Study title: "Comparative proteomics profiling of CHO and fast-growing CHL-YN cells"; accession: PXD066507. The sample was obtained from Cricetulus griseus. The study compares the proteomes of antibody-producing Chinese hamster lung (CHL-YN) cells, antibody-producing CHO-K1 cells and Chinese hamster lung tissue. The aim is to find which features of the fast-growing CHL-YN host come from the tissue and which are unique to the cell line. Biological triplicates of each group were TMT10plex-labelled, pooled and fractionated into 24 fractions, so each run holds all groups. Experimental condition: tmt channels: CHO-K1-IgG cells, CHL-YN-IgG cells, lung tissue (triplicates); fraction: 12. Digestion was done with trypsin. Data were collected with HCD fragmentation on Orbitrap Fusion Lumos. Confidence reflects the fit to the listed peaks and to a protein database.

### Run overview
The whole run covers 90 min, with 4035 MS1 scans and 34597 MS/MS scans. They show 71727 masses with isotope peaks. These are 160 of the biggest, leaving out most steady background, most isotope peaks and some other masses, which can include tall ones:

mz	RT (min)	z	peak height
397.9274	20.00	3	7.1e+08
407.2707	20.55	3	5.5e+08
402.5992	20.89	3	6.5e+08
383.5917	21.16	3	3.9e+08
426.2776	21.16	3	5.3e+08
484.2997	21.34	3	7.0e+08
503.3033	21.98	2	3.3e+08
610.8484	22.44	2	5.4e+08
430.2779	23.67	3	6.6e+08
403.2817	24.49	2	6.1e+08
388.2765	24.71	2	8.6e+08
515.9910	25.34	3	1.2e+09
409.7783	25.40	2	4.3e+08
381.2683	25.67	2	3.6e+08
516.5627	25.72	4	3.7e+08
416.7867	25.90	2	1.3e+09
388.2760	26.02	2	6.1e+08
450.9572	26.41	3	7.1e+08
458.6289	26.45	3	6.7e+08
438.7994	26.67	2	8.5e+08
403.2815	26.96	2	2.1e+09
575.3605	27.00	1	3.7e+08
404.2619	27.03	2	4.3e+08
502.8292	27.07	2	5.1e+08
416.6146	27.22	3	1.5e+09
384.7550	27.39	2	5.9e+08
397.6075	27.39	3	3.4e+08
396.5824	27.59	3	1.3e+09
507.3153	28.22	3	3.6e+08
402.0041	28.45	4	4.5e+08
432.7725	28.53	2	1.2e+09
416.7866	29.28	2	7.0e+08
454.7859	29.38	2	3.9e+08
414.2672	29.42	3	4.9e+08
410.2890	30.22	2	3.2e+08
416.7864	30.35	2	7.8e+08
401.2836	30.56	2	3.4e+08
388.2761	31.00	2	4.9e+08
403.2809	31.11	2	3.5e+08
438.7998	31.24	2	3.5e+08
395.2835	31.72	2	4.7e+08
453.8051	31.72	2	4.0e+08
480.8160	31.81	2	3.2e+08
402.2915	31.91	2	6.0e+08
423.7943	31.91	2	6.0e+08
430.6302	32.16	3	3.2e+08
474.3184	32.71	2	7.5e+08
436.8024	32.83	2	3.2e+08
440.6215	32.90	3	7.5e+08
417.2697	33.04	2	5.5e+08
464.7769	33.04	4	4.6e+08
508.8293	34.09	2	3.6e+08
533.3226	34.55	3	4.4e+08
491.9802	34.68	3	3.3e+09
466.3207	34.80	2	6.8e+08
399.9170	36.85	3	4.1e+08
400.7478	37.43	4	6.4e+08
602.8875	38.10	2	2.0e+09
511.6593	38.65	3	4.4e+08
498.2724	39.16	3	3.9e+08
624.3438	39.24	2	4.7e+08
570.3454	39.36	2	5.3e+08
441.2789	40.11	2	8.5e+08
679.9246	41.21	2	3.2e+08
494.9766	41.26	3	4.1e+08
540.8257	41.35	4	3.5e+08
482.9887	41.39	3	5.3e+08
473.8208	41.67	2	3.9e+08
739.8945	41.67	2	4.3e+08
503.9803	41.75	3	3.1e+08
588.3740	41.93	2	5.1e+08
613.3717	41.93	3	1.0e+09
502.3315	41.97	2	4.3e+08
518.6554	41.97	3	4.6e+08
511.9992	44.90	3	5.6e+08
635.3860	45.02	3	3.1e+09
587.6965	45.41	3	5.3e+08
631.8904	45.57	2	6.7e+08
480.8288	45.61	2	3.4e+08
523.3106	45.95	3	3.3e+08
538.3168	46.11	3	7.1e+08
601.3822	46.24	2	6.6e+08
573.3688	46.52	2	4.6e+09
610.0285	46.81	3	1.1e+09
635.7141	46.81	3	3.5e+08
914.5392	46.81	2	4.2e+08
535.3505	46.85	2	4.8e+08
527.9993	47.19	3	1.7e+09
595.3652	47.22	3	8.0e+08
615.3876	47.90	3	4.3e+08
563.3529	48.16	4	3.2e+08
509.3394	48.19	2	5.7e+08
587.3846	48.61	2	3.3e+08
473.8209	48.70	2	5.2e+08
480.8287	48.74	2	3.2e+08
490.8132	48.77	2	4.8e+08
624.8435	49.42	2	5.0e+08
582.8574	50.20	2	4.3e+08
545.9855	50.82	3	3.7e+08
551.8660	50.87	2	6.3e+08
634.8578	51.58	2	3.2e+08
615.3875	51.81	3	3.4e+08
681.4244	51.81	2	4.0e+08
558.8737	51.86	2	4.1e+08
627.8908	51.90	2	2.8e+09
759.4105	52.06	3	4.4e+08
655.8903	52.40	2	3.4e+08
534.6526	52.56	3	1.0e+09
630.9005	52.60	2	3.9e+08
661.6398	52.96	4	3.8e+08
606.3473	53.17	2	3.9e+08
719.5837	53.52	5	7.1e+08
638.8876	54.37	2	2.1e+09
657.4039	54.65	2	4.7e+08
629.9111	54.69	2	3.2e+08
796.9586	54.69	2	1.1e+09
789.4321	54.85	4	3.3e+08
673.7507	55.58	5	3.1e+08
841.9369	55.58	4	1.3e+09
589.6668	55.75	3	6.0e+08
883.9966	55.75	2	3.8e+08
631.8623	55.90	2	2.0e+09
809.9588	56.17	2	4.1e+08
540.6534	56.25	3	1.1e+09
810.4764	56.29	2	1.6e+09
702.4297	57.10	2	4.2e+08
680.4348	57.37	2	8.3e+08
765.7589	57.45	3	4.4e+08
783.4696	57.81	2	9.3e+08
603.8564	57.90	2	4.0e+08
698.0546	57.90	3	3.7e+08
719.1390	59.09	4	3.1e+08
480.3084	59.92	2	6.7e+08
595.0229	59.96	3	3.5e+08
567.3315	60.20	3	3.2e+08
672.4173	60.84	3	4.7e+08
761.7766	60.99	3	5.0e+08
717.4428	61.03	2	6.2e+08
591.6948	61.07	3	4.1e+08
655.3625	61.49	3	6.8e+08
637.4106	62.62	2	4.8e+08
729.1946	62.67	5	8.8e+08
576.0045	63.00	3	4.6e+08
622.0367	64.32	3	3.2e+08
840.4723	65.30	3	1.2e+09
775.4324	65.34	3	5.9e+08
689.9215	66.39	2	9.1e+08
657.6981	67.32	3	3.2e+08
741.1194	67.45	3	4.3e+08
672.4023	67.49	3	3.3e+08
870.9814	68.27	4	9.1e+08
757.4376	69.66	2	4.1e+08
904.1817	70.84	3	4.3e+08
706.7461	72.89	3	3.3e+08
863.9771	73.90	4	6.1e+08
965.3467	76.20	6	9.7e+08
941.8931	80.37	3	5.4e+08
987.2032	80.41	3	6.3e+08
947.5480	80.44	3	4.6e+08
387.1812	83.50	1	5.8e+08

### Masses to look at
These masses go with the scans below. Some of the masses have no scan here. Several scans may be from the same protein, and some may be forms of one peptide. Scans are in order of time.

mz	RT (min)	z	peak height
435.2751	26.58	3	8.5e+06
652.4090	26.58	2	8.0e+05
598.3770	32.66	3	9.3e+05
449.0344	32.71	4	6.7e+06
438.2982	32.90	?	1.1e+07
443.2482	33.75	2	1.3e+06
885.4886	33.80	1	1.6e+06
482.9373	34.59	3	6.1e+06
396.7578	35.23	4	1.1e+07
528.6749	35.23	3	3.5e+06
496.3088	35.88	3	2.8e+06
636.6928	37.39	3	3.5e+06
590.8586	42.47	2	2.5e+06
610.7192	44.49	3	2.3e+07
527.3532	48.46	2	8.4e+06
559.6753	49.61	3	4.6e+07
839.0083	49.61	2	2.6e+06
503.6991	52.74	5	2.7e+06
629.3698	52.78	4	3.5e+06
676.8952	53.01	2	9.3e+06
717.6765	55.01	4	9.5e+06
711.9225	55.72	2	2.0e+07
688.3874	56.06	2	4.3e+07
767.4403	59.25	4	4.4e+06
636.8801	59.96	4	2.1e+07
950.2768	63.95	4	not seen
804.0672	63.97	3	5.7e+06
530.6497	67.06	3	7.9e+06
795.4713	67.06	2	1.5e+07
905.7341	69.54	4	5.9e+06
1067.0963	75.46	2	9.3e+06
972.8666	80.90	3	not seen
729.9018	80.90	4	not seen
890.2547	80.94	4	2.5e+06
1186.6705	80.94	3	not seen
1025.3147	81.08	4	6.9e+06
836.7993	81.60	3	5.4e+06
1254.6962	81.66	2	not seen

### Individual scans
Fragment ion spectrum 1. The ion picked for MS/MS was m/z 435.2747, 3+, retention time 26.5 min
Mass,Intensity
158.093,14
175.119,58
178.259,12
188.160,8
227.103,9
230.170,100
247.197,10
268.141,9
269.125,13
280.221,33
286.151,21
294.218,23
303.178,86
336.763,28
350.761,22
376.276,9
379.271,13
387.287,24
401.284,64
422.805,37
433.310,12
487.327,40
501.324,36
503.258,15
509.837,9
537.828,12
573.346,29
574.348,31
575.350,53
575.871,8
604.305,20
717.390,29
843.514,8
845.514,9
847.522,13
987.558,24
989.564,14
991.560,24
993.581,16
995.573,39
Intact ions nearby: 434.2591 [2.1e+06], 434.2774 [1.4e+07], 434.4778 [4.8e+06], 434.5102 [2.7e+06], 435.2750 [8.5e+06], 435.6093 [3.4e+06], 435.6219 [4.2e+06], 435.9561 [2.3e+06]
Best candidate: (+229.16)-K(+229.16)LTAEQR (confidence 0.99)
Annotated peaks:
175.119 y1
303.178 y2
503.258 y4
604.305 y5
717.390 y6
294.218 b1(2+)
350.761 b2(2+)
401.284 b3(2+)
501.324 b5(2+)
158.093 y1-NH3
286.151 y2-NH3
230.170 tag ion

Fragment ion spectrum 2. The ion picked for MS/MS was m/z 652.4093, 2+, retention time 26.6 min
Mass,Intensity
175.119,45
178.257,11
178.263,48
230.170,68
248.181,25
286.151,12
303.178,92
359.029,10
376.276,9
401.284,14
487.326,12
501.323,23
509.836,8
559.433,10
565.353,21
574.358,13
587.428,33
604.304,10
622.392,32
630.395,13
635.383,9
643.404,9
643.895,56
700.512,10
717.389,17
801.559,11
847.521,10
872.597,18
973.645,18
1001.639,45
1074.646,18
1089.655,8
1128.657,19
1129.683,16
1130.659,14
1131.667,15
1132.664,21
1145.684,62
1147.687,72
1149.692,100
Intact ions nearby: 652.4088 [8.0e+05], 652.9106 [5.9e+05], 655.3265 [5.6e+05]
The same neutral mass as scan 1, at another charge and at about the same time. Recurring here: scan 1's b5(2+), y1, y2, y5 and y6.
Best candidate: (+229.16)-K(+229.16)LTAEQR (confidence 0.99)
Annotated peaks:
175.119 y1
303.178 y2
604.304 y5
717.389 y6
587.428 b1
700.512 b2
801.559 b3
872.597 b4
1001.639 b5
501.323 b5(2+)
565.353 b6(2+)
286.151 y2-NH3
559.433 a1
973.645 a5
643.404 prec-H2O(2+)
643.895 prec-NH3(2+)
230.170 tag ion

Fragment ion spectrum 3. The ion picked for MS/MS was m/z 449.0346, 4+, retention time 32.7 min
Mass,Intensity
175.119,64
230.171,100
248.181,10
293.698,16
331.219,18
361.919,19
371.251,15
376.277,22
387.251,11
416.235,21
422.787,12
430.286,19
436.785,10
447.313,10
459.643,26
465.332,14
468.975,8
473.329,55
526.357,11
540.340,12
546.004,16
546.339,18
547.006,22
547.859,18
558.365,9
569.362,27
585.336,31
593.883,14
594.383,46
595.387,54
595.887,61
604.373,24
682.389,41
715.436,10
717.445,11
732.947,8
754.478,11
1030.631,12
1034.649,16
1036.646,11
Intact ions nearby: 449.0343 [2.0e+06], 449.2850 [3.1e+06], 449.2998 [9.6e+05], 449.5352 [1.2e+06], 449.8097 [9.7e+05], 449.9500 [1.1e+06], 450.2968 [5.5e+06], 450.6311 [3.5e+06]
Best candidate: (+229.16)-TVRPAK(+229.16)PPVVDR (confidence 0.99)
Annotated peaks:
175.119 y1
585.336 y5
682.389 y6
604.373 y9(2+)
331.219 b1
430.286 b2
293.698 b3(2+)
754.478 b5
371.251 b6(3+)
468.975 b9(3+)
540.340 b11(3+)
569.362 b3-NH3
547.859 b6-NH3(2+)
595.887 b7-H2O(2+)
526.357 internal PAK(+229.16)
230.171 tag ion

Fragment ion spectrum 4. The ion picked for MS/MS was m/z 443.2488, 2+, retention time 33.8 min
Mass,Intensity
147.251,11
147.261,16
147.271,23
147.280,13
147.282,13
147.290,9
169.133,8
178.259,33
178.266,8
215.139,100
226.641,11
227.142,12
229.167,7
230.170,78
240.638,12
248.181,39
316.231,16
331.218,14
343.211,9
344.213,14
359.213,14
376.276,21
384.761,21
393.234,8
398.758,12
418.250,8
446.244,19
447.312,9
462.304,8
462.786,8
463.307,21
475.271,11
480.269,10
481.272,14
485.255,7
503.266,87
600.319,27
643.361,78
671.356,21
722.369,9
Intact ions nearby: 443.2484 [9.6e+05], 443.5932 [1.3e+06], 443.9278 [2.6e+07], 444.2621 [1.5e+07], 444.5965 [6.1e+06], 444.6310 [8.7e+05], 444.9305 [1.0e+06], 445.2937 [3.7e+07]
Best candidate: (+229.16)-ESGPAPV (confidence 0.95)
Annotated peaks:
215.139 y2
359.213 b1
446.244 b2
503.266 b3
600.319 b4
671.356 b5
485.255 b3-H2O
331.218 a1
418.250 a2
475.271 a3
643.361 a5
230.170 tag ion

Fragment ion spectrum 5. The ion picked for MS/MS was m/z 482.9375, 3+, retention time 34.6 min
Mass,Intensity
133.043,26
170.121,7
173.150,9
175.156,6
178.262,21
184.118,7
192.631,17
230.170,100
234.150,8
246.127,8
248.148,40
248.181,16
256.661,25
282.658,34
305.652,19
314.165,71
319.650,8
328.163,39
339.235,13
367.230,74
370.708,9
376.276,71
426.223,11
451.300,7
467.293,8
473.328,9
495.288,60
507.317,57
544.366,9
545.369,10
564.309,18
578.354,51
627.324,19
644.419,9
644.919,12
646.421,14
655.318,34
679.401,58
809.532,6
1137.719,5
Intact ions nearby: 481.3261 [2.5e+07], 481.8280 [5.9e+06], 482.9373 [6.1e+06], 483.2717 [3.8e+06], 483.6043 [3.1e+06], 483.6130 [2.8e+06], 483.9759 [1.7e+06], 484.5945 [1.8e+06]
Best candidate: (+229.16)-HQC(+57.02)ITAMK(+229.16) (confidence 0.99)
Annotated peaks:
376.276 y1
507.317 y2
578.354 y3
679.401 y4
367.230 b1
184.118 b1(2+)
495.288 b2
248.148 b2(2+)
655.318 b3
328.163 b3(2+)
319.650 b3-NH3(2+)
426.223 b5-H2O(2+)
339.235 a1
467.293 a2
627.324 a3
133.043 C(cam) immonium
230.170 tag ion

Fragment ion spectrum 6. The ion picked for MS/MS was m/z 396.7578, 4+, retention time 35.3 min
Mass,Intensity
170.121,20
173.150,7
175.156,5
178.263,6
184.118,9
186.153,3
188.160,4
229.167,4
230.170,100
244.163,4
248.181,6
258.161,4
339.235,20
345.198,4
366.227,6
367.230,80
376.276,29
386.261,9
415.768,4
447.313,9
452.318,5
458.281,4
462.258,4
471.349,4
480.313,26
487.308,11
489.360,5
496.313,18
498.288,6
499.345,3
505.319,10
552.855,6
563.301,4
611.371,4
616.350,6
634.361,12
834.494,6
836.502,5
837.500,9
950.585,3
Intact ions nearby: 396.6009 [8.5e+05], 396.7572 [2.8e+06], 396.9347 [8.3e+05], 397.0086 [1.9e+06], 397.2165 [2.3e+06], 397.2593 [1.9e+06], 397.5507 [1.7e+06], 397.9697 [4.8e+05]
Best candidate: (+229.16)-HLLK(+229.16)EEK(+229.16) (confidence 0.98)
Annotated peaks:
376.276 y1
505.319 y2
634.361 y3
496.313 y4(2+)
552.855 y5(2+)
367.230 b1
184.118 b1(2+)
480.313 b2
487.308 y2-H2O
616.350 y3-H2O
339.235 a1
452.318 a2
471.349 internal LK(+229.16)
230.170 tag ion

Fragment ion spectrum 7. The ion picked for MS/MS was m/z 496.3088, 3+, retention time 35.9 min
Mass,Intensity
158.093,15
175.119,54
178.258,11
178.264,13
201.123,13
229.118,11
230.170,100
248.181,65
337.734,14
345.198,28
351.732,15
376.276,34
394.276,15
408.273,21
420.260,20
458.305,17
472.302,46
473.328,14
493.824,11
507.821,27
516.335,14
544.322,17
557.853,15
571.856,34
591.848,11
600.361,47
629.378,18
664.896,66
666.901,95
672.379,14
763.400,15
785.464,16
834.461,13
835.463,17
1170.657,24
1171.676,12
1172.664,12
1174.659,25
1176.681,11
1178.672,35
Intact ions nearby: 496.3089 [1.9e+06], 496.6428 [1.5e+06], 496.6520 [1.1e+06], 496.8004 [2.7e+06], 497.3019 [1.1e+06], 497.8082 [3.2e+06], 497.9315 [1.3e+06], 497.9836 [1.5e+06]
Best candidate: (+229.16)-DK(+229.16)LQAQGIR (confidence 0.99)
Annotated peaks:
175.119 y1
544.322 y5
672.379 y6
785.464 y7
345.198 b1
351.732 b2(2+)
408.273 b3(2+)
472.302 b4(2+)
507.821 b5(2+)
571.856 b6(2+)
600.361 b7(2+)
158.093 y1-NH3
591.848 b7-NH3(2+)
230.170 tag ion

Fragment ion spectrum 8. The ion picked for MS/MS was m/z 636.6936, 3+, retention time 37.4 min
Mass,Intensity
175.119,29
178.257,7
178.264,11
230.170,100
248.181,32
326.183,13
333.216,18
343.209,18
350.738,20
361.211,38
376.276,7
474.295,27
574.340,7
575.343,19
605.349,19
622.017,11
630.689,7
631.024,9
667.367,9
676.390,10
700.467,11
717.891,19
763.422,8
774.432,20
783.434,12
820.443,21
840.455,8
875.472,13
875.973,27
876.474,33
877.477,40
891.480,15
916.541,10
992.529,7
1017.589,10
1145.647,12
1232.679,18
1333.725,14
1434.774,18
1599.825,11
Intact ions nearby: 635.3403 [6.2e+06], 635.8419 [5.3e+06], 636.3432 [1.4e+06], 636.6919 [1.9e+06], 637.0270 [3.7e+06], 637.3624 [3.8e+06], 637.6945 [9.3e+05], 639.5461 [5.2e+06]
Best candidate: (+229.16)-MITTSGATSEK(+229.16)PAR (confidence 0.99)
Annotated peaks:
175.119 y1
343.209 y3
700.467 y4
350.738 y4(2+)
916.541 y6
1017.589 y7
1145.647 y9
1232.679 y10
1333.725 y11
667.367 y11(2+)
1434.774 y12
717.891 y12(2+)
774.432 y13(2+)
361.211 b1
474.295 b2
575.343 b3
676.390 b4
763.422 b5
820.443 b6
891.480 b7
992.529 b8
783.434 b11(2+)
326.183 y3-NH3
333.216 a1
630.689 prec-H2O(3+)
574.340 internal SEK(+229.16)
230.170 tag ion
631.024 prec-H2O(3+) iso1

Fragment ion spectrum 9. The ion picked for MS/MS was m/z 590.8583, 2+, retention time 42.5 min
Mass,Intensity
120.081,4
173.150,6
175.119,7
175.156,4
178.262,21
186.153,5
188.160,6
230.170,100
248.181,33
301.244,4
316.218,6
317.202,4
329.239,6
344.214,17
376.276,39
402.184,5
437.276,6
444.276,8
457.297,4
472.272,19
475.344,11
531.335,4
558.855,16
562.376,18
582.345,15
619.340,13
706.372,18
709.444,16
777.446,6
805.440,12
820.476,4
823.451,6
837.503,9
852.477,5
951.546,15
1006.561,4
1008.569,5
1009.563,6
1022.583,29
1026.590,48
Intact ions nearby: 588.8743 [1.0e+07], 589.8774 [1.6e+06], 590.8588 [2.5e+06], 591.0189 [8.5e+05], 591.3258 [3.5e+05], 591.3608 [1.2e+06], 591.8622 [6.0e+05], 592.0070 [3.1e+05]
Best candidate: (+229.16)-QGGFSVK(+229.16) (confidence 0.95)
Annotated peaks:
376.276 y1
475.344 y2
562.376 y3
709.444 y4
472.272 b3
619.340 b4
706.372 b5
805.440 b6
444.276 a3
777.446 a6
582.345 prec-NH3(2+)
120.081 F immonium
230.170 tag ion

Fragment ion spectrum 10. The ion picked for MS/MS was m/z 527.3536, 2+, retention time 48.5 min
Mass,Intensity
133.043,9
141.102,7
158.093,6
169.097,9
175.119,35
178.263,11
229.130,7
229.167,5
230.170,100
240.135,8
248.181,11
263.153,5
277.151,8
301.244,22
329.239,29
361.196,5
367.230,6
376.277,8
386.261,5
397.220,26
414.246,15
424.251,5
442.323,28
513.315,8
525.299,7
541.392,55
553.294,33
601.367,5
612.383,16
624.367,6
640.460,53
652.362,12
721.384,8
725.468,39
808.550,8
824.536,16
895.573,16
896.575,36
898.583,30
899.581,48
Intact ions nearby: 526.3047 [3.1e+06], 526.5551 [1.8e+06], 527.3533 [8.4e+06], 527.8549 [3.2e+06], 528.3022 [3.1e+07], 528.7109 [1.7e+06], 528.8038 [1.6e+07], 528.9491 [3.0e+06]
Best candidate: (+229.16)-VIVVPAAR (confidence 0.99)
Annotated peaks:
175.119 y1
414.246 y4
513.315 y5
612.383 y6
725.468 y7
329.239 b1
442.323 b2
541.392 b3
640.460 b4
808.550 b6
158.093 y1-NH3
229.130 y2-NH3
397.220 y4-NH3
301.244 a1
141.102 internal PA-CO
169.097 internal PA
240.135 internal PAA
230.170 tag ion

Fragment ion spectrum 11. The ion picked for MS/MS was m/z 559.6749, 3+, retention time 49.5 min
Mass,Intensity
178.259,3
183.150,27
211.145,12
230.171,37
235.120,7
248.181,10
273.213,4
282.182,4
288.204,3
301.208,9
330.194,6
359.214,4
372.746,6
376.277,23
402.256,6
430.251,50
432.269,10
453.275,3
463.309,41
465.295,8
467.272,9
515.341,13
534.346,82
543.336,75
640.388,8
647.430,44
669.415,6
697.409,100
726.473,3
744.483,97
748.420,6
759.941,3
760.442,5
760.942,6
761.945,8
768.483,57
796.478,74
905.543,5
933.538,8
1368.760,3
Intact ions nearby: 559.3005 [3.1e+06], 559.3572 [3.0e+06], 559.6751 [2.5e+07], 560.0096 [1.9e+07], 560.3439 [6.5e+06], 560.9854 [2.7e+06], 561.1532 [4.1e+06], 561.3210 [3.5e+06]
Best candidate: (+229.16)-AELPGVHPLASK(+229.16) (confidence 0.99)
Annotated peaks:
376.277 y1
463.309 y2
534.346 y3
647.430 y4
744.483 y5
372.746 y5(2+)
301.208 b1
430.251 b2
543.336 b3
640.388 b4
697.409 b5
796.478 b6
933.538 b7
467.272 b7(2+)
726.473 y5-H2O
432.269 y6-H2O(2+)
273.213 a1
402.256 a2
515.341 a3
669.415 a5
768.483 a6
905.543 a7
183.150 internal LP-CO
211.145 internal LP
235.120 internal HP
282.182 internal PLA
230.171 tag ion

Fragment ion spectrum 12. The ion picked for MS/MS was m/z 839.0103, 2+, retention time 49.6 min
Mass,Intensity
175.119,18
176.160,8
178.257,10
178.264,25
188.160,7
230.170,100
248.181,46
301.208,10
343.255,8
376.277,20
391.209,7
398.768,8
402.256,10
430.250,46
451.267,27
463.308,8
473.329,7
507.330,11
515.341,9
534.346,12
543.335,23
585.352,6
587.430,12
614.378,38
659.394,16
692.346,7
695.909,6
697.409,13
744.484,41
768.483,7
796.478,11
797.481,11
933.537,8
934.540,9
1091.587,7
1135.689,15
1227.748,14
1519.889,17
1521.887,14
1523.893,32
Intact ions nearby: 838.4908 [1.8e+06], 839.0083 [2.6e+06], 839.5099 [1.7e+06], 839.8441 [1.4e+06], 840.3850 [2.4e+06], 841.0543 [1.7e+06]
The same neutral mass as scan 11, at another charge and at about the same time. Shared peaks include scan 11's b3, b5, b6, b7, y1, y2, y3 and y5.
Best candidate: (+229.16)-AELPGVHPLASK(+229.16) (confidence 0.99)
Annotated peaks:
376.277 y1
463.308 y2
534.346 y3
744.484 y5
301.208 b1
430.250 b2
543.335 b3
697.409 b5
796.478 b6
933.537 b7
402.256 a2
515.341 a3
768.483 a6
391.209 internal PGVH
230.170 tag ion
797.481 b6 iso1
934.540 b7 iso1

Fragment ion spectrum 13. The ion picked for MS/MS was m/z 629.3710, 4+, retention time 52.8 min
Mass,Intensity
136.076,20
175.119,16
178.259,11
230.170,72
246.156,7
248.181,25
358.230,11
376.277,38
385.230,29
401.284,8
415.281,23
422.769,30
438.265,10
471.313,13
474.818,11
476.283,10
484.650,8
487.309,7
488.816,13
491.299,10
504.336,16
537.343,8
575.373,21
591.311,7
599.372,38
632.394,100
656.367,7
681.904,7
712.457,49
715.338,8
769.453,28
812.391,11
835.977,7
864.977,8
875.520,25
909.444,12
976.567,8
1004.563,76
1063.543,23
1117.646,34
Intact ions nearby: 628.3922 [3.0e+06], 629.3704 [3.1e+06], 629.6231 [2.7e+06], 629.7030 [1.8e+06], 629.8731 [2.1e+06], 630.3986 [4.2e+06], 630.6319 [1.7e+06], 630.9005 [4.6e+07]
Best candidate: (+229.16)-K(+229.16)AADHLK(+229.16)PFLDDSTLR (confidence 0.90)
Annotated peaks:
175.119 y1
476.283 y4
591.311 y5
1063.543 y9
835.977 y12(2+)
422.769 b4(2+)
491.299 b5(2+)
484.650 b7(3+)
230.170 tag ion

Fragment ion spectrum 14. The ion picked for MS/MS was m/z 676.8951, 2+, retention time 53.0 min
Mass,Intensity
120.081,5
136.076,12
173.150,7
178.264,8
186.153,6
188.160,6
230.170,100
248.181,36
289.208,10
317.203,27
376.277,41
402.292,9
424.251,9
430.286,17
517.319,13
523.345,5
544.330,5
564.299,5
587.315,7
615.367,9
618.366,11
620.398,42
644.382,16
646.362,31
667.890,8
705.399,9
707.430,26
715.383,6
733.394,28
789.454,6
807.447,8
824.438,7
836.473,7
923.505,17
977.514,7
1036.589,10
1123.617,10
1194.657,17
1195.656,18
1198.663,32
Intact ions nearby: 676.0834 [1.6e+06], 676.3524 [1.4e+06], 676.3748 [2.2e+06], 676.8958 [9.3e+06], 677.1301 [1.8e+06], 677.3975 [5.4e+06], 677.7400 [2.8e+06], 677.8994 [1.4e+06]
Best candidate: (+229.16)-SLSESPFK(+229.16) (confidence 0.99)
Annotated peaks:
376.277 y1
523.345 y2
620.398 y3
707.430 y4
836.473 y5
923.505 y6
1036.589 y7
317.203 b1
430.286 b2
517.319 b3
646.362 b4
733.394 b5
977.514 b7
715.383 b5-H2O
289.208 a1
402.292 a2
618.366 a4
705.399 a5
667.890 prec-H2O(2+)
120.081 F immonium
230.170 tag ion

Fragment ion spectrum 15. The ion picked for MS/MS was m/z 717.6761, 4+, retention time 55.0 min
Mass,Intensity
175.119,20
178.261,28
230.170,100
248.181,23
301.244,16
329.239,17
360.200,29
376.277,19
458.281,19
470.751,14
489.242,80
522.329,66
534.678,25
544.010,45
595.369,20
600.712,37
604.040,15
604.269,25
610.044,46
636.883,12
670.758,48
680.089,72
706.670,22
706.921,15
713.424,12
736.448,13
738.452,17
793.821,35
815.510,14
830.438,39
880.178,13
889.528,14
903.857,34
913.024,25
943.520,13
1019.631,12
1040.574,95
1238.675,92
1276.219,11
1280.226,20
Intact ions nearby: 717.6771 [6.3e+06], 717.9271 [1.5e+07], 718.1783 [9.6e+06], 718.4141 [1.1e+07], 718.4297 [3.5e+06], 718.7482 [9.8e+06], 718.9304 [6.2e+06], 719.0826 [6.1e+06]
Best candidate: (+229.16)-VELK(+229.16)DQTK(+229.16)PTPLILDEQGR (confidence 0.99)
Annotated peaks:
175.119 y1
360.200 y3
489.242 y4
604.269 y5
830.438 y7
943.520 y8
1040.574 y9
1238.675 y11
913.024 y14(2+)
329.239 b1
458.281 b2
522.329 b5(2+)
636.883 b7(2+)
815.510 b8(2+)
544.010 b8(3+)
610.044 b10(3+)
1019.631 b12(2+)
680.089 b12(3+)
793.821 b15(3+)
301.244 a1
713.424 prec-NH3(4+)
230.170 tag ion

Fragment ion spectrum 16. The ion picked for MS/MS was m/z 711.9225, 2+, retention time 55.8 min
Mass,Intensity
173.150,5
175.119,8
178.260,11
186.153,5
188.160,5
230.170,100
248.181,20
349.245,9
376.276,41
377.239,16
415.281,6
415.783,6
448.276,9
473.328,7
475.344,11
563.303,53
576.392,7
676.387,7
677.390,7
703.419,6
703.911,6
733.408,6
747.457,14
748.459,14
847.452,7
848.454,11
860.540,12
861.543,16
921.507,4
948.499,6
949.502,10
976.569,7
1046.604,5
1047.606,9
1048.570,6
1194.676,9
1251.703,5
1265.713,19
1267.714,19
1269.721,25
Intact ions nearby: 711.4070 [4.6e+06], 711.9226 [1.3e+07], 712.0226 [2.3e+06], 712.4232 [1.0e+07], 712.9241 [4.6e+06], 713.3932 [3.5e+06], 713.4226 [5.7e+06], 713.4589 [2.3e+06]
Best candidate: (+229.16)-FADIGNTVK(+229.16) (confidence 0.99)
Annotated peaks:
376.276 y1
475.344 y2
576.392 y3
747.457 y5
860.540 y6
1046.604 y8
377.239 b1
448.276 b2
563.303 b3
676.387 b4
733.408 b5
847.452 b6
948.499 b7
349.245 a1
230.170 tag ion

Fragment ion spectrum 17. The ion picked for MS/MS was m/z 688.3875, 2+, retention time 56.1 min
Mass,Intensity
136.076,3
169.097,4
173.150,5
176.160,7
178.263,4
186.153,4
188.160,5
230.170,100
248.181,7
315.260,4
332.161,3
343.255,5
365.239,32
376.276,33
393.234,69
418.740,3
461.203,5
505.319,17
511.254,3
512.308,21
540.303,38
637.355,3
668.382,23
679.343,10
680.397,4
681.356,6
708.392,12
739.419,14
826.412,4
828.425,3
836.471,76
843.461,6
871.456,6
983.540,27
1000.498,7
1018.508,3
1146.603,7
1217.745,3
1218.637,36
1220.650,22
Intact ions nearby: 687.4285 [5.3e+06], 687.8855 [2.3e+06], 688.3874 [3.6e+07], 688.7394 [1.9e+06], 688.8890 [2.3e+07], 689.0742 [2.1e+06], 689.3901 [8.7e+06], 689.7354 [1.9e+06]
Best candidate: (+229.16)-YFPAYEK(+229.16) (confidence 0.99)
Annotated peaks:
376.276 y1
505.319 y2
668.382 y3
739.419 y4
836.471 y5
418.740 y5(2+)
983.540 y6
393.234 b1
540.303 b2
637.355 b3
708.392 b4
871.456 b5
1000.498 b6
365.239 a1
512.308 a2
680.397 a4
843.461 a5
169.097 internal PA
332.161 internal PAY
461.203 internal PAYE
136.076 Y immonium
230.170 tag ion

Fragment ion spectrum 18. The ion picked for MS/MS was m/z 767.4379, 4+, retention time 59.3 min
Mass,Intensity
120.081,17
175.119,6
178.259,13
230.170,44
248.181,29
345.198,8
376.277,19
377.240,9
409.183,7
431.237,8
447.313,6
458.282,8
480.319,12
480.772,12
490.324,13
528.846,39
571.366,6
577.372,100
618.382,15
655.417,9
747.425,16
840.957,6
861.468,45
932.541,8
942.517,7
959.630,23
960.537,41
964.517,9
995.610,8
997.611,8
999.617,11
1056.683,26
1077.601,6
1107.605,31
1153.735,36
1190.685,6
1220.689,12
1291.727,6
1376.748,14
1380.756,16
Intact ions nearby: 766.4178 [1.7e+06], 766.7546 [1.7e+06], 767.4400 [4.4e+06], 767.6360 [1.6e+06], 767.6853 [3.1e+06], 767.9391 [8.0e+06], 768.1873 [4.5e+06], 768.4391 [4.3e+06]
Best candidate: (+229.16)-FIQENVFIATNHNGVPPPEK(+229.16)K(+229.16) (confidence 0.99)
Annotated peaks:
376.277 y1
959.630 y4
480.319 y4(2+)
1056.683 y5
528.846 y5(2+)
1153.735 y6
577.372 y6(2+)
655.417 y8(2+)
377.240 b1
490.324 b2
618.382 b3
747.425 b4
861.468 b5
960.537 b6
1107.605 b7
1220.689 b8
1291.727 b9
942.517 b6-H2O
932.541 a6
120.081 F immonium
230.170 tag ion

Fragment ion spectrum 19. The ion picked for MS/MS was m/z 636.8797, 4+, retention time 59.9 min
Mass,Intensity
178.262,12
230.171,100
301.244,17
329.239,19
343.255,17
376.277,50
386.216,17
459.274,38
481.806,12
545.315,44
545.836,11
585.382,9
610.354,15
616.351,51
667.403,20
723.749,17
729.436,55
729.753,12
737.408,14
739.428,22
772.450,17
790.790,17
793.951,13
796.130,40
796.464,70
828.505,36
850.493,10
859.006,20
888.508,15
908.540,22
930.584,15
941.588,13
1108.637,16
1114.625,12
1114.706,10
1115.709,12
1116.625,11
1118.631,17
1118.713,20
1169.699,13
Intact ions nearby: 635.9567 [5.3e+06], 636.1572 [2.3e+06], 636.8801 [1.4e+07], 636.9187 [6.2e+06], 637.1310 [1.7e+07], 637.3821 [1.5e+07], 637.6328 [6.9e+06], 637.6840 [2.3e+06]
Best candidate: (+229.16)-VTDAIVLLDREQGGK(+229.16)DK(+229.16) (confidence 0.99)
Annotated peaks:
376.277 y1
481.806 y5(2+)
545.836 y6(2+)
610.354 y7(2+)
459.274 y8(3+)
859.006 y11(2+)
908.540 y12(2+)
667.403 y14(3+)
1108.637 y16(2+)
739.428 y16(3+)
329.239 b1
545.315 b3
616.351 b4
729.436 b5
828.505 b6
941.588 b7
1169.699 b9
723.749 b16(3+)
737.408 y9-NH3(2+)
793.951 y10-NH3(2+)
850.493 y11-NH3(2+)
301.244 a1
230.171 tag ion

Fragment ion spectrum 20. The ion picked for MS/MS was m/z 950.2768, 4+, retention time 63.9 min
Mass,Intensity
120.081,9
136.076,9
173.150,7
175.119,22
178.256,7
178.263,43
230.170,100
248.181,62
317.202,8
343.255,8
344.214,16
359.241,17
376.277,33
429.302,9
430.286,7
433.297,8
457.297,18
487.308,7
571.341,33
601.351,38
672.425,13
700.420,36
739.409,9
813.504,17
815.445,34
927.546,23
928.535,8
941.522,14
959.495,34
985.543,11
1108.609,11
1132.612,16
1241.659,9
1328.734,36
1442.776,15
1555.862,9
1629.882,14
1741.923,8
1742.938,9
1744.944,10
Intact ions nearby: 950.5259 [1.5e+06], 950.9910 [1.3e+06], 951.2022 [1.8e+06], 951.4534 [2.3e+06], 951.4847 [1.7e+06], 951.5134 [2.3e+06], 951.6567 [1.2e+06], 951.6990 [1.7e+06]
Best candidate: (+229.16)-SLGNVINPDTIIN(+0.98)GGK(+229.16)DPSK(+229.16)EPPYGADALR via the M+1 peak (confidence 0.45) / (+229.16)-SLGNVIN(+0.98)PDTIINGGK(+229.16)DPSK(+229.16)EPPYGADALR via the M+1 peak (confidence 0.25) / (+229.16)-SLGNVINPDTIINGGK(+229.16)DPSK(+229.16)EPPYGADALR via the M+2 peak (confidence 0.20)
The 1 Da shift has two readings: isotope or deamidation.
Annotated peaks under the best match:
175.119 y1
359.241 y3
959.495 y9
1629.882 y13
815.445 y13(2+)
1108.609 y17(2+)
739.409 y17(3+)
317.202 b1
430.286 b2
487.308 b3
601.351 b4
700.420 b5
813.504 b6
927.546 b7
672.425 a5
136.076 Y immonium
230.170 tag ion

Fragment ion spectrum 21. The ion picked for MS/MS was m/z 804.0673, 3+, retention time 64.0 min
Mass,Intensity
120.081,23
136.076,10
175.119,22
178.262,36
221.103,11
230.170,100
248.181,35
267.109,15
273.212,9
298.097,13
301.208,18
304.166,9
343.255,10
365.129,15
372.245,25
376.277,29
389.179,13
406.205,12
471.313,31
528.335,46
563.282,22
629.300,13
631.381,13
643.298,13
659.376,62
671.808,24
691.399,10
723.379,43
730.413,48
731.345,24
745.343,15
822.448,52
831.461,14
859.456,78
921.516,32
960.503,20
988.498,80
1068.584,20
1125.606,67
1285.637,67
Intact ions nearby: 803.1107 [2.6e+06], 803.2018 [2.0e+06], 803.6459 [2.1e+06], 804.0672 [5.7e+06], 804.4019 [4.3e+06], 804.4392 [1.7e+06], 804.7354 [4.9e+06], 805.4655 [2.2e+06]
Best candidate: (+229.16)-AAVGMAEEHC(+57.02)GFVVGFISGSR (confidence 0.99)
Annotated peaks:
175.119 y1
406.205 y4
723.379 y7
822.448 y8
921.516 y9
1068.584 y10
1125.606 y11
1285.637 y12
301.208 b1
372.245 b2
471.313 b3
528.335 b4
659.376 b5
730.413 b6
859.456 b7
988.498 b8
563.282 b9(2+)
643.298 b10(2+)
671.808 b11(2+)
745.343 b12(2+)
389.179 y4-NH3
273.212 a1
631.381 a5
831.461 a7
960.503 a8
267.109 internal EH
298.097 internal HC(+57.02)
304.166 internal GFV
365.129 internal C(+57.02)GF
120.081 F immonium
230.170 tag ion

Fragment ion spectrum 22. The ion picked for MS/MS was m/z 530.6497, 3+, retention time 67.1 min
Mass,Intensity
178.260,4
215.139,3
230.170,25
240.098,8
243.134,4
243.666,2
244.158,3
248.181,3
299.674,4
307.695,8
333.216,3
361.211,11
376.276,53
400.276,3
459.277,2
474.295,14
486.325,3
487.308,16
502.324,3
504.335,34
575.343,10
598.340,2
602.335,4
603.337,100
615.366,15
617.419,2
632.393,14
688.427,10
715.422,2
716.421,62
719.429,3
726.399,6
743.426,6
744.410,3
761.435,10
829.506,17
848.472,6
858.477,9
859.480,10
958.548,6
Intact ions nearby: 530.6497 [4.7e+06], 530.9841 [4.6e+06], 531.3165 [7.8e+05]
Best candidate: (+229.16)-MLEILEQQK(+229.16) (confidence 0.99)
Annotated peaks:
376.276 y1
504.335 y2
632.393 y3
761.435 y4
615.366 y8(2+)
361.211 b1
474.295 b2
603.337 b3
716.421 b4
829.506 b5
958.548 b6
486.325 y2-H2O
487.308 y2-NH3
244.158 y2-NH3(2+)
743.426 y4-H2O
744.410 y4-NH3
333.216 a1
575.343 a3
688.427 a4
215.139 internal LE-CO
243.134 internal LE
230.170 tag ion

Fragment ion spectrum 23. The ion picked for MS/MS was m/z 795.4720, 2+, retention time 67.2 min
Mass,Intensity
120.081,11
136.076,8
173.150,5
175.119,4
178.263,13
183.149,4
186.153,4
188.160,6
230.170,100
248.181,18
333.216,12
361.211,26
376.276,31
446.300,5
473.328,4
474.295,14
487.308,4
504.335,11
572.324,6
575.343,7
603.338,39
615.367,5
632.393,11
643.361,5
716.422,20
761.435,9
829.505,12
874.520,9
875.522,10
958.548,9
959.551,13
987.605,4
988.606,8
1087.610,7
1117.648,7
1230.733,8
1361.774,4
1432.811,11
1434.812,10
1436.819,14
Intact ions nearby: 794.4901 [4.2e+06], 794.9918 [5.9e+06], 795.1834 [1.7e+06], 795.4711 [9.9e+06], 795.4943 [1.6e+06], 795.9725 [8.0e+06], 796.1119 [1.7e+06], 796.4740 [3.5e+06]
The same neutral mass as scan 22, at another charge and at about the same time. Shared peaks include that scan's b4, b5, b6, y1, y2, y3, y4 and y8(2+).
Best candidate: (+229.16)-MLEILEQQK(+229.16) (confidence 0.99)
Annotated peaks:
376.276 y1
504.335 y2
632.393 y3
761.435 y4
874.520 y5
987.605 y6
615.367 y8(2+)
361.211 b1
474.295 b2
603.338 b3
716.422 b4
829.505 b5
958.548 b6
487.308 y2-NH3
333.216 a1
446.300 a2
575.343 a3
230.170 tag ion

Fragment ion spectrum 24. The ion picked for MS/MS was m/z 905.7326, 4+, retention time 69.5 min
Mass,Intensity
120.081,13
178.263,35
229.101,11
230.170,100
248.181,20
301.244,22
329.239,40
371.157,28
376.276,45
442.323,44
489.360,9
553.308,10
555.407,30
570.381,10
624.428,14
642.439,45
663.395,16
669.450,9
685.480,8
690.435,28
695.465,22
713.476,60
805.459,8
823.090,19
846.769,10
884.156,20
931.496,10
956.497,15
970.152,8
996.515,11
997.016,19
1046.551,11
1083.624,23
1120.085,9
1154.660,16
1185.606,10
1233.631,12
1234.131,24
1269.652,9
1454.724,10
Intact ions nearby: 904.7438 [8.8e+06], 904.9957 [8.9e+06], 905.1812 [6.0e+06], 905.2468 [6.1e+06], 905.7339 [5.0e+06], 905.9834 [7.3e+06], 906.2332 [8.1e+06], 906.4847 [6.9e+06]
Best candidate: no peptide assigned

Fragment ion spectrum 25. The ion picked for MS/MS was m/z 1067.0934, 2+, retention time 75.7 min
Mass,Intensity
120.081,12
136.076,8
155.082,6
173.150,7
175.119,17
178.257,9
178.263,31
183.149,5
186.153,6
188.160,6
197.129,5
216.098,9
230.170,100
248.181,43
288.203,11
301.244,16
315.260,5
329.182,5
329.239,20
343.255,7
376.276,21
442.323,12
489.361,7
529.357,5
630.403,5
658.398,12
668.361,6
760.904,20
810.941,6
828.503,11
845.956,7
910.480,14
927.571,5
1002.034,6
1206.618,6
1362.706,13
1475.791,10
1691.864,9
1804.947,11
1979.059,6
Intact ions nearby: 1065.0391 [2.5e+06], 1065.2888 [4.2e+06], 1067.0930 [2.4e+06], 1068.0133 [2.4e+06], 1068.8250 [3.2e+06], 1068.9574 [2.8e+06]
Best candidate: (+229.16)-VLSELGVSAQTLSAMEIR (confidence 0.99)
Annotated peaks:
175.119 y1
288.203 y2
1206.618 y11
1362.706 y13
1475.791 y14
1691.864 y16
1804.947 y17
329.239 b1
442.323 b2
529.357 b3
658.398 b4
828.503 b6
927.571 b7
301.244 a1
630.403 a4
230.170 tag ion

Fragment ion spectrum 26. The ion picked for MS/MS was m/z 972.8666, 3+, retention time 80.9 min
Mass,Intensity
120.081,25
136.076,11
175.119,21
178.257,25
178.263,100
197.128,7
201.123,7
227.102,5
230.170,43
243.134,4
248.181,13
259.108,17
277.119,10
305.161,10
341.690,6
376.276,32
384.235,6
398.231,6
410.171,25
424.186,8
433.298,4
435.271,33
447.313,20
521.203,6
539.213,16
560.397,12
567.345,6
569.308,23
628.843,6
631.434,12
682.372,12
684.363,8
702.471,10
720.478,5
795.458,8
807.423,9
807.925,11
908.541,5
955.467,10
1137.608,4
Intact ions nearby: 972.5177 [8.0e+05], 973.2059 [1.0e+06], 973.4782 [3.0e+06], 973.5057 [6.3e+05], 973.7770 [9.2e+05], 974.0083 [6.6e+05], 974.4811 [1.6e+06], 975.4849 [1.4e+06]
Best candidate: (+229.16)-THVDILNDFTLDVMEELAALAK(+229.16) (confidence 0.99)
Annotated peaks:
376.276 y1
447.313 y2
560.397 y3
631.434 y4
702.471 y5
567.345 b3
682.372 b4
341.690 b4(2+)
795.458 b5
398.231 b5(2+)
908.541 b6
1137.608 b8
569.308 b8(2+)
807.423 b12(2+)
684.363 b10-H2O(2+)
120.081 F immonium
230.170 tag ion
807.925 b12(2+) iso1

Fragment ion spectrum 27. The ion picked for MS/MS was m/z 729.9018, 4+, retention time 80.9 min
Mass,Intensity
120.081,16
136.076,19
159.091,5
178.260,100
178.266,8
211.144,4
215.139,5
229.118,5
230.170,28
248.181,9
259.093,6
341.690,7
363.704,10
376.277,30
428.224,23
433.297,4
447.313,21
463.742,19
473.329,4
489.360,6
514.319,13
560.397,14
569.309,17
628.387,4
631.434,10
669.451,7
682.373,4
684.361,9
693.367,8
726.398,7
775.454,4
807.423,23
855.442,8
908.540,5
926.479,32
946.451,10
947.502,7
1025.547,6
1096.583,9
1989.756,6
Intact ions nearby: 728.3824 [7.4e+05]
Same neutral mass as scan 26, in a different charge state and at about the same time. Shared peaks include scan 26's b4(2+), b6, b8(2+), b12(2+), y1, y2, y3 and y4.
Best candidate: (+229.16)-THVDILNDFTLDVMEELAALAK(+229.16) (confidence 0.90)
Annotated peaks:
376.277 y1
447.313 y2
560.397 y3
631.434 y4
682.373 b4
341.690 b4(2+)
908.540 b6
569.309 b8(2+)
693.367 b10(2+)
807.423 b12(2+)
684.361 b10-H2O(2+)
120.081 F immonium
230.170 tag ion

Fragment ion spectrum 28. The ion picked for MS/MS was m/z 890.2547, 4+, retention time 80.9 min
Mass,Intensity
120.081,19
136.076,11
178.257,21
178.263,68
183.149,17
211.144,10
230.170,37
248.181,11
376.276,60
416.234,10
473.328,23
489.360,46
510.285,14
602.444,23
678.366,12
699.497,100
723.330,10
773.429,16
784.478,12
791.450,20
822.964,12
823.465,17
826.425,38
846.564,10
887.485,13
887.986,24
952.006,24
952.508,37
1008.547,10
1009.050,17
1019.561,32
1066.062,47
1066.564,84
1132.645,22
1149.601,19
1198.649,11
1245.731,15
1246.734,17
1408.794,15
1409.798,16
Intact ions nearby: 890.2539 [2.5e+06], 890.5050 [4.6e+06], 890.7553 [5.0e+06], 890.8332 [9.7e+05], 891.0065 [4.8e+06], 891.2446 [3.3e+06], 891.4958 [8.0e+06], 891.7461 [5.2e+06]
Best candidate: (+229.16)-ADVYLVELLYHVEELDPSVLANFPLLK(+229.16) (confidence 0.99)
Annotated peaks:
376.276 y1
489.360 y2
602.444 y3
699.497 y4
846.564 y5
416.234 b2
678.366 b4
791.450 b5
1019.561 b7
1132.645 b8
1245.731 b9
1408.794 b10
773.429 b11(2+)
822.964 b12(2+)
887.485 b13(2+)
952.006 b14(2+)
1008.547 b15(2+)
1066.062 b16(2+)
183.149 internal PL-CO
211.144 internal PL
120.081 F immonium
136.076 Y immonium
230.170 tag ion
823.465 b12(2+) iso1
887.986 b13(2+) iso1
952.508 b14(2+) iso1
1009.050 b15(2+) iso1
1066.564 b16(2+) iso1
1246.734 b9 iso1
1409.798 b10 iso1

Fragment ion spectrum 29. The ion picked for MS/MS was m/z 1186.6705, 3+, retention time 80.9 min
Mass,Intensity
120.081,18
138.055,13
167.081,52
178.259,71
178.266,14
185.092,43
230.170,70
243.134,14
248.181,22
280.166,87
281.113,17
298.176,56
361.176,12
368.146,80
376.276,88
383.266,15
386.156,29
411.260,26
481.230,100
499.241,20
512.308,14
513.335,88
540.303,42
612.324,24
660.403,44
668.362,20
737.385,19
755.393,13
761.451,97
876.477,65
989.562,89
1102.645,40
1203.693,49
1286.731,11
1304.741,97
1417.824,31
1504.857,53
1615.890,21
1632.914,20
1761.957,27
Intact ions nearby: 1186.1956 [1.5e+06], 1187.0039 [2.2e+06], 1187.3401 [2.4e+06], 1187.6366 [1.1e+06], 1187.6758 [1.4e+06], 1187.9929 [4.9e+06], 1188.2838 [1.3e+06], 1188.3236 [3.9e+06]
Best candidate: (+229.16)-ADVYLVELLYHVEELDPSVLANFPLLK(+229.16) (confidence 0.60) / (+229.16)-GHSK(+229.16)AHGHLPPGPRPLPFLGNLLQMDRR via the M+1 peak (confidence 0.10)
The evidence is split between these peptides.
Annotated peaks under the best match:
376.276 y1
120.081 F immonium
230.170 tag ion

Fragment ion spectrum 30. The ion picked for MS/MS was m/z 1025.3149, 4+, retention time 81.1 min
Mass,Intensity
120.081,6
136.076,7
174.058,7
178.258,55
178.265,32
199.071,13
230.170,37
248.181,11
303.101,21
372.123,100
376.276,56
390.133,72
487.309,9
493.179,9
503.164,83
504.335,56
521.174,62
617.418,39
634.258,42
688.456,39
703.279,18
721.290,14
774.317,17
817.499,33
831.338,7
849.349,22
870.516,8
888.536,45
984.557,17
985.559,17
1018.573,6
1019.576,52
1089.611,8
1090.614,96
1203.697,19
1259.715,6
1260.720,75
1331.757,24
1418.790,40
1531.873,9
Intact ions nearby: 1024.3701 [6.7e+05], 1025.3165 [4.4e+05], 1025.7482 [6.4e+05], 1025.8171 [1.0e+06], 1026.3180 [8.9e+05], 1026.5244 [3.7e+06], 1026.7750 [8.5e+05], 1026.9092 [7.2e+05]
Best candidate: (+229.16)-LVEGEINPGQTC(+57.02)LIIEDVVTSGASVLETVEVLQK(+229.16) (confidence 0.60)
Annotated peaks:
376.276 y1
504.335 y2
617.418 y3
870.516 b6
984.557 b7
487.309 y2-NH3
230.170 tag ion
985.559 b7 iso1

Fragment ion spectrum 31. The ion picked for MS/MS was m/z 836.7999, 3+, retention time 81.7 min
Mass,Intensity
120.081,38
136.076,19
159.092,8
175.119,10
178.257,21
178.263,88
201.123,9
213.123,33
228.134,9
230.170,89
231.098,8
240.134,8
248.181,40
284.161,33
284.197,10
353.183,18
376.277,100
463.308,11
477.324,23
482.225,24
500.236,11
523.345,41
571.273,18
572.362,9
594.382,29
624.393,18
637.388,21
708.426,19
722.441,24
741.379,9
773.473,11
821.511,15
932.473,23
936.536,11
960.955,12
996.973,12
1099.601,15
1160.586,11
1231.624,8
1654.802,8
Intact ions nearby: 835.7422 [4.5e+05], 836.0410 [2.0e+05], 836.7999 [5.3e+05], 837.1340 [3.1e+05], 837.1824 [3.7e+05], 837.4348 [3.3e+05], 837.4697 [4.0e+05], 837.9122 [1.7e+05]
Best candidate: (+42.01)-AVASEALGLLVTELYDVQAFK(+229.16) (confidence 0.99)
Annotated peaks:
376.277 y1
523.345 y2
594.382 y3
722.441 y4
821.511 y5
936.536 y6
1099.601 y7
213.123 b2
284.161 b3
500.236 b5
571.273 b6
741.379 b8
353.183 b4-H2O
482.225 b5-H2O
201.123 internal VT
228.134 internal VQ
231.098 internal TE
284.197 internal LGL
120.081 F immonium
136.076 Y immonium
230.170 tag ion

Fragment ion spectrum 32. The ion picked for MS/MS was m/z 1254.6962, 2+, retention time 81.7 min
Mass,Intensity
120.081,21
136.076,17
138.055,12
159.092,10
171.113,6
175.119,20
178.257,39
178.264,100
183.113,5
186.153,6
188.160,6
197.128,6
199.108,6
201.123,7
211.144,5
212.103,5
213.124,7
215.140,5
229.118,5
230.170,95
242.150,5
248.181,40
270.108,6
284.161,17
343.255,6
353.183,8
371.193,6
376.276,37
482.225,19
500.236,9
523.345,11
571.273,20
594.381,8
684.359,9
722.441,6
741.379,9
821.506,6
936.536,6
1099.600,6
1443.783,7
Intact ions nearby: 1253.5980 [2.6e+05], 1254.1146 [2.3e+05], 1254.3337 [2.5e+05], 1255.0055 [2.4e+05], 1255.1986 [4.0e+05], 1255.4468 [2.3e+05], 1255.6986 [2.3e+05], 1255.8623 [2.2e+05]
The same neutral mass as scan 31, at another charge and at about the same time. The peaks in common include that scan's b8, y1, y2, y3, y4, y5, y6 and y7.
Best candidate: (+42.01)-AVASEALGLLVTELYDVQAFK(+229.16) (confidence 0.99)
Annotated peaks:
376.276 y1
523.345 y2
594.381 y3
722.441 y4
821.506 y5
936.536 y6
1099.600 y7
213.124 b2
284.161 b3
371.193 b4
500.236 b5
571.273 b6
684.359 b7
741.379 b8
353.183 b4-H2O
482.225 b5-H2O
242.150 internal ALG
120.081 F immonium
136.076 Y immonium
230.170 tag ion

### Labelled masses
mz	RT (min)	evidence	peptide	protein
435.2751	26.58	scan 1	(+229.16)-K(+229.16)LTAEQR	Prpf3
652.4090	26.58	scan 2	(+229.16)-K(+229.16)LTAEQR	Prpf3
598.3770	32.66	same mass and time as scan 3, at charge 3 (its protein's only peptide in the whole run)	(+229.16)-TVRPAK(+229.16)PPVVDR	Actin, cytoplasmic 1 (A0A061HWQ2) (rests on one peptide)
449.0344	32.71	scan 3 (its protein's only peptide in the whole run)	(+229.16)-TVRPAK(+229.16)PPVVDR	Actin, cytoplasmic 1 (A0A061HWQ2) (rests on one peptide)
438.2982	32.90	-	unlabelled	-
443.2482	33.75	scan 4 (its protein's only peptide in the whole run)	(+229.16)-ESGPAPV	Cd99 (rests on one peptide)
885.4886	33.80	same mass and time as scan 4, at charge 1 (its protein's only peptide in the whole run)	(+229.16)-ESGPAPV	Cd99 (rests on one peptide)
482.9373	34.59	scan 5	(+229.16)-HQC(+57.02)ITAMK(+229.16)	Neuronal acetylcholine receptor subunit alpha-10 (A0A061IG84)
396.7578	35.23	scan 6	(+229.16)-HLLK(+229.16)EEK(+229.16)	Iars2
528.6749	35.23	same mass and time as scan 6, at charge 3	(+229.16)-HLLK(+229.16)EEK(+229.16)	Iars2
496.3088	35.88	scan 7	(+229.16)-DK(+229.16)LQAQGIR	Umps
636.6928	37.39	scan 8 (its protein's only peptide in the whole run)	(+229.16)-MITTSGATSEK(+229.16)PAR	Map3k7 (rests on one peptide)
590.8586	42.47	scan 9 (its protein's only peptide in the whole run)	(+229.16)-QGGFSVK(+229.16)	Exo5 (rests on one peptide)
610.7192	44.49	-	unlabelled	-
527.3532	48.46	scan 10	(+229.16)-VIVVPAAR	Iars2
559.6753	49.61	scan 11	(+229.16)-AELPGVHPLASK(+229.16)	Umps
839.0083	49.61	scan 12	(+229.16)-AELPGVHPLASK(+229.16)	Umps
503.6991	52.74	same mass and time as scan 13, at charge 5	(+229.16)-K(+229.16)AADHLK(+229.16)PFLDDSTLR	Prpf3
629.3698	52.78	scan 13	(+229.16)-K(+229.16)AADHLK(+229.16)PFLDDSTLR	Prpf3
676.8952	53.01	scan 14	(+229.16)-SLSESPFK(+229.16)	Neuronal acetylcholine receptor subunit alpha-10 (A0A061IG84)
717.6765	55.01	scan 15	(+229.16)-VELK(+229.16)DQTK(+229.16)PTPLILDEQGR	Prpf3
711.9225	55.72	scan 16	(+229.16)-FADIGNTVK(+229.16)	Umps
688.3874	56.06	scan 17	(+229.16)-YFPAYEK(+229.16)	Glutathione S-transferase (A0A8C2QK40)
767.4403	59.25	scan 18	(+229.16)-FIQENVFIATNHNGVPPPEK(+229.16)K(+229.16)	Umps
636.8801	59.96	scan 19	(+229.16)-VTDAIVLLDREQGGK(+229.16)DK(+229.16)	Umps
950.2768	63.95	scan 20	(+229.16)-SLGNVINPDTIIN(+0.98)GGK(+229.16)DPSK(+229.16)EPPYGADALR via the M+1 peak (uncertain)	Iars2
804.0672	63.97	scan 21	(+229.16)-AAVGMAEEHC(+57.02)GFVVGFISGSR	Umps
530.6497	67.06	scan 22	(+229.16)-MLEILEQQK(+229.16)	Umps
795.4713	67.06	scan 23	(+229.16)-MLEILEQQK(+229.16)	Umps
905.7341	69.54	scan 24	unlabelled	-
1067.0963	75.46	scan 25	(+229.16)-VLSELGVSAQTLSAMEIR	Iars2
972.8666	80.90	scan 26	(+229.16)-THVDILNDFTLDVMEELAALAK(+229.16)	Umps
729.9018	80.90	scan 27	(+229.16)-THVDILNDFTLDVMEELAALAK(+229.16)	Umps
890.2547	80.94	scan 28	(+229.16)-ADVYLVELLYHVEELDPSVLANFPLLK(+229.16)	Glutathione S-transferase (A0A8C2QK40)
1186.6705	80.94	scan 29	(+229.16)-ADVYLVELLYHVEELDPSVLANFPLLK(+229.16) (uncertain)	Glutathione S-transferase (A0A8C2QK40), if the peptide is right
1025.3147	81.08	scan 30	(+229.16)-LVEGEINPGQTC(+57.02)LIIEDVVTSGASVLETVEVLQK(+229.16) (uncertain)	Umps, if the peptide is right
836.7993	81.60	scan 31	(+42.01)-AVASEALGLLVTELYDVQAFK(+229.16)	Umps
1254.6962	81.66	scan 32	(+42.01)-AVASEALGLLVTELYDVQAFK(+229.16)	Umps

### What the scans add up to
- Scans 1, 2, 13 and 15: 3 peptides of U4/U6 small nuclear ribonucleoprotein Prp3 (Prpf3, G3H2W0). These scans cover residues 46-61, 245-263 and 519-525 of its 683 residues.
- Scans 5 and 14: 2 peptides of Neuronal acetylcholine receptor subunit alpha-10 (H671_3g8573, A0A061IG84). These scans cover residues 186-193 and 1132-1139 of its 2236 residues.
- Scans 6, 10, 20 and 25: 4 peptides of Isoleucine--tRNA ligase, mitochondrial (Iars2, A0A8C2MXZ6). These scans cover residues 164-181, 452-458, 668-697 and 977-984 of its 1012 residues.
- Scans 7, 11, 12, 16, 18, 19, 21, 22, 23, 26, 27, 31 and 32: 9 peptides of Uridine 5'-monophosphate synthase (Umps, G3GSP0). These scans cover residues 2-22, 146-169, 179-187, 200-220, 231-242, 282-303, 315-323 and 385-405 of its 480 residues. Scan 30 may belong here too.
- Scans 17 and 28: 2 peptides of Glutathione S-transferase (A0A8C2QK40). These scans cover residues 132-138 and 156-182 of its 221 residues. Scan 29 may belong here too.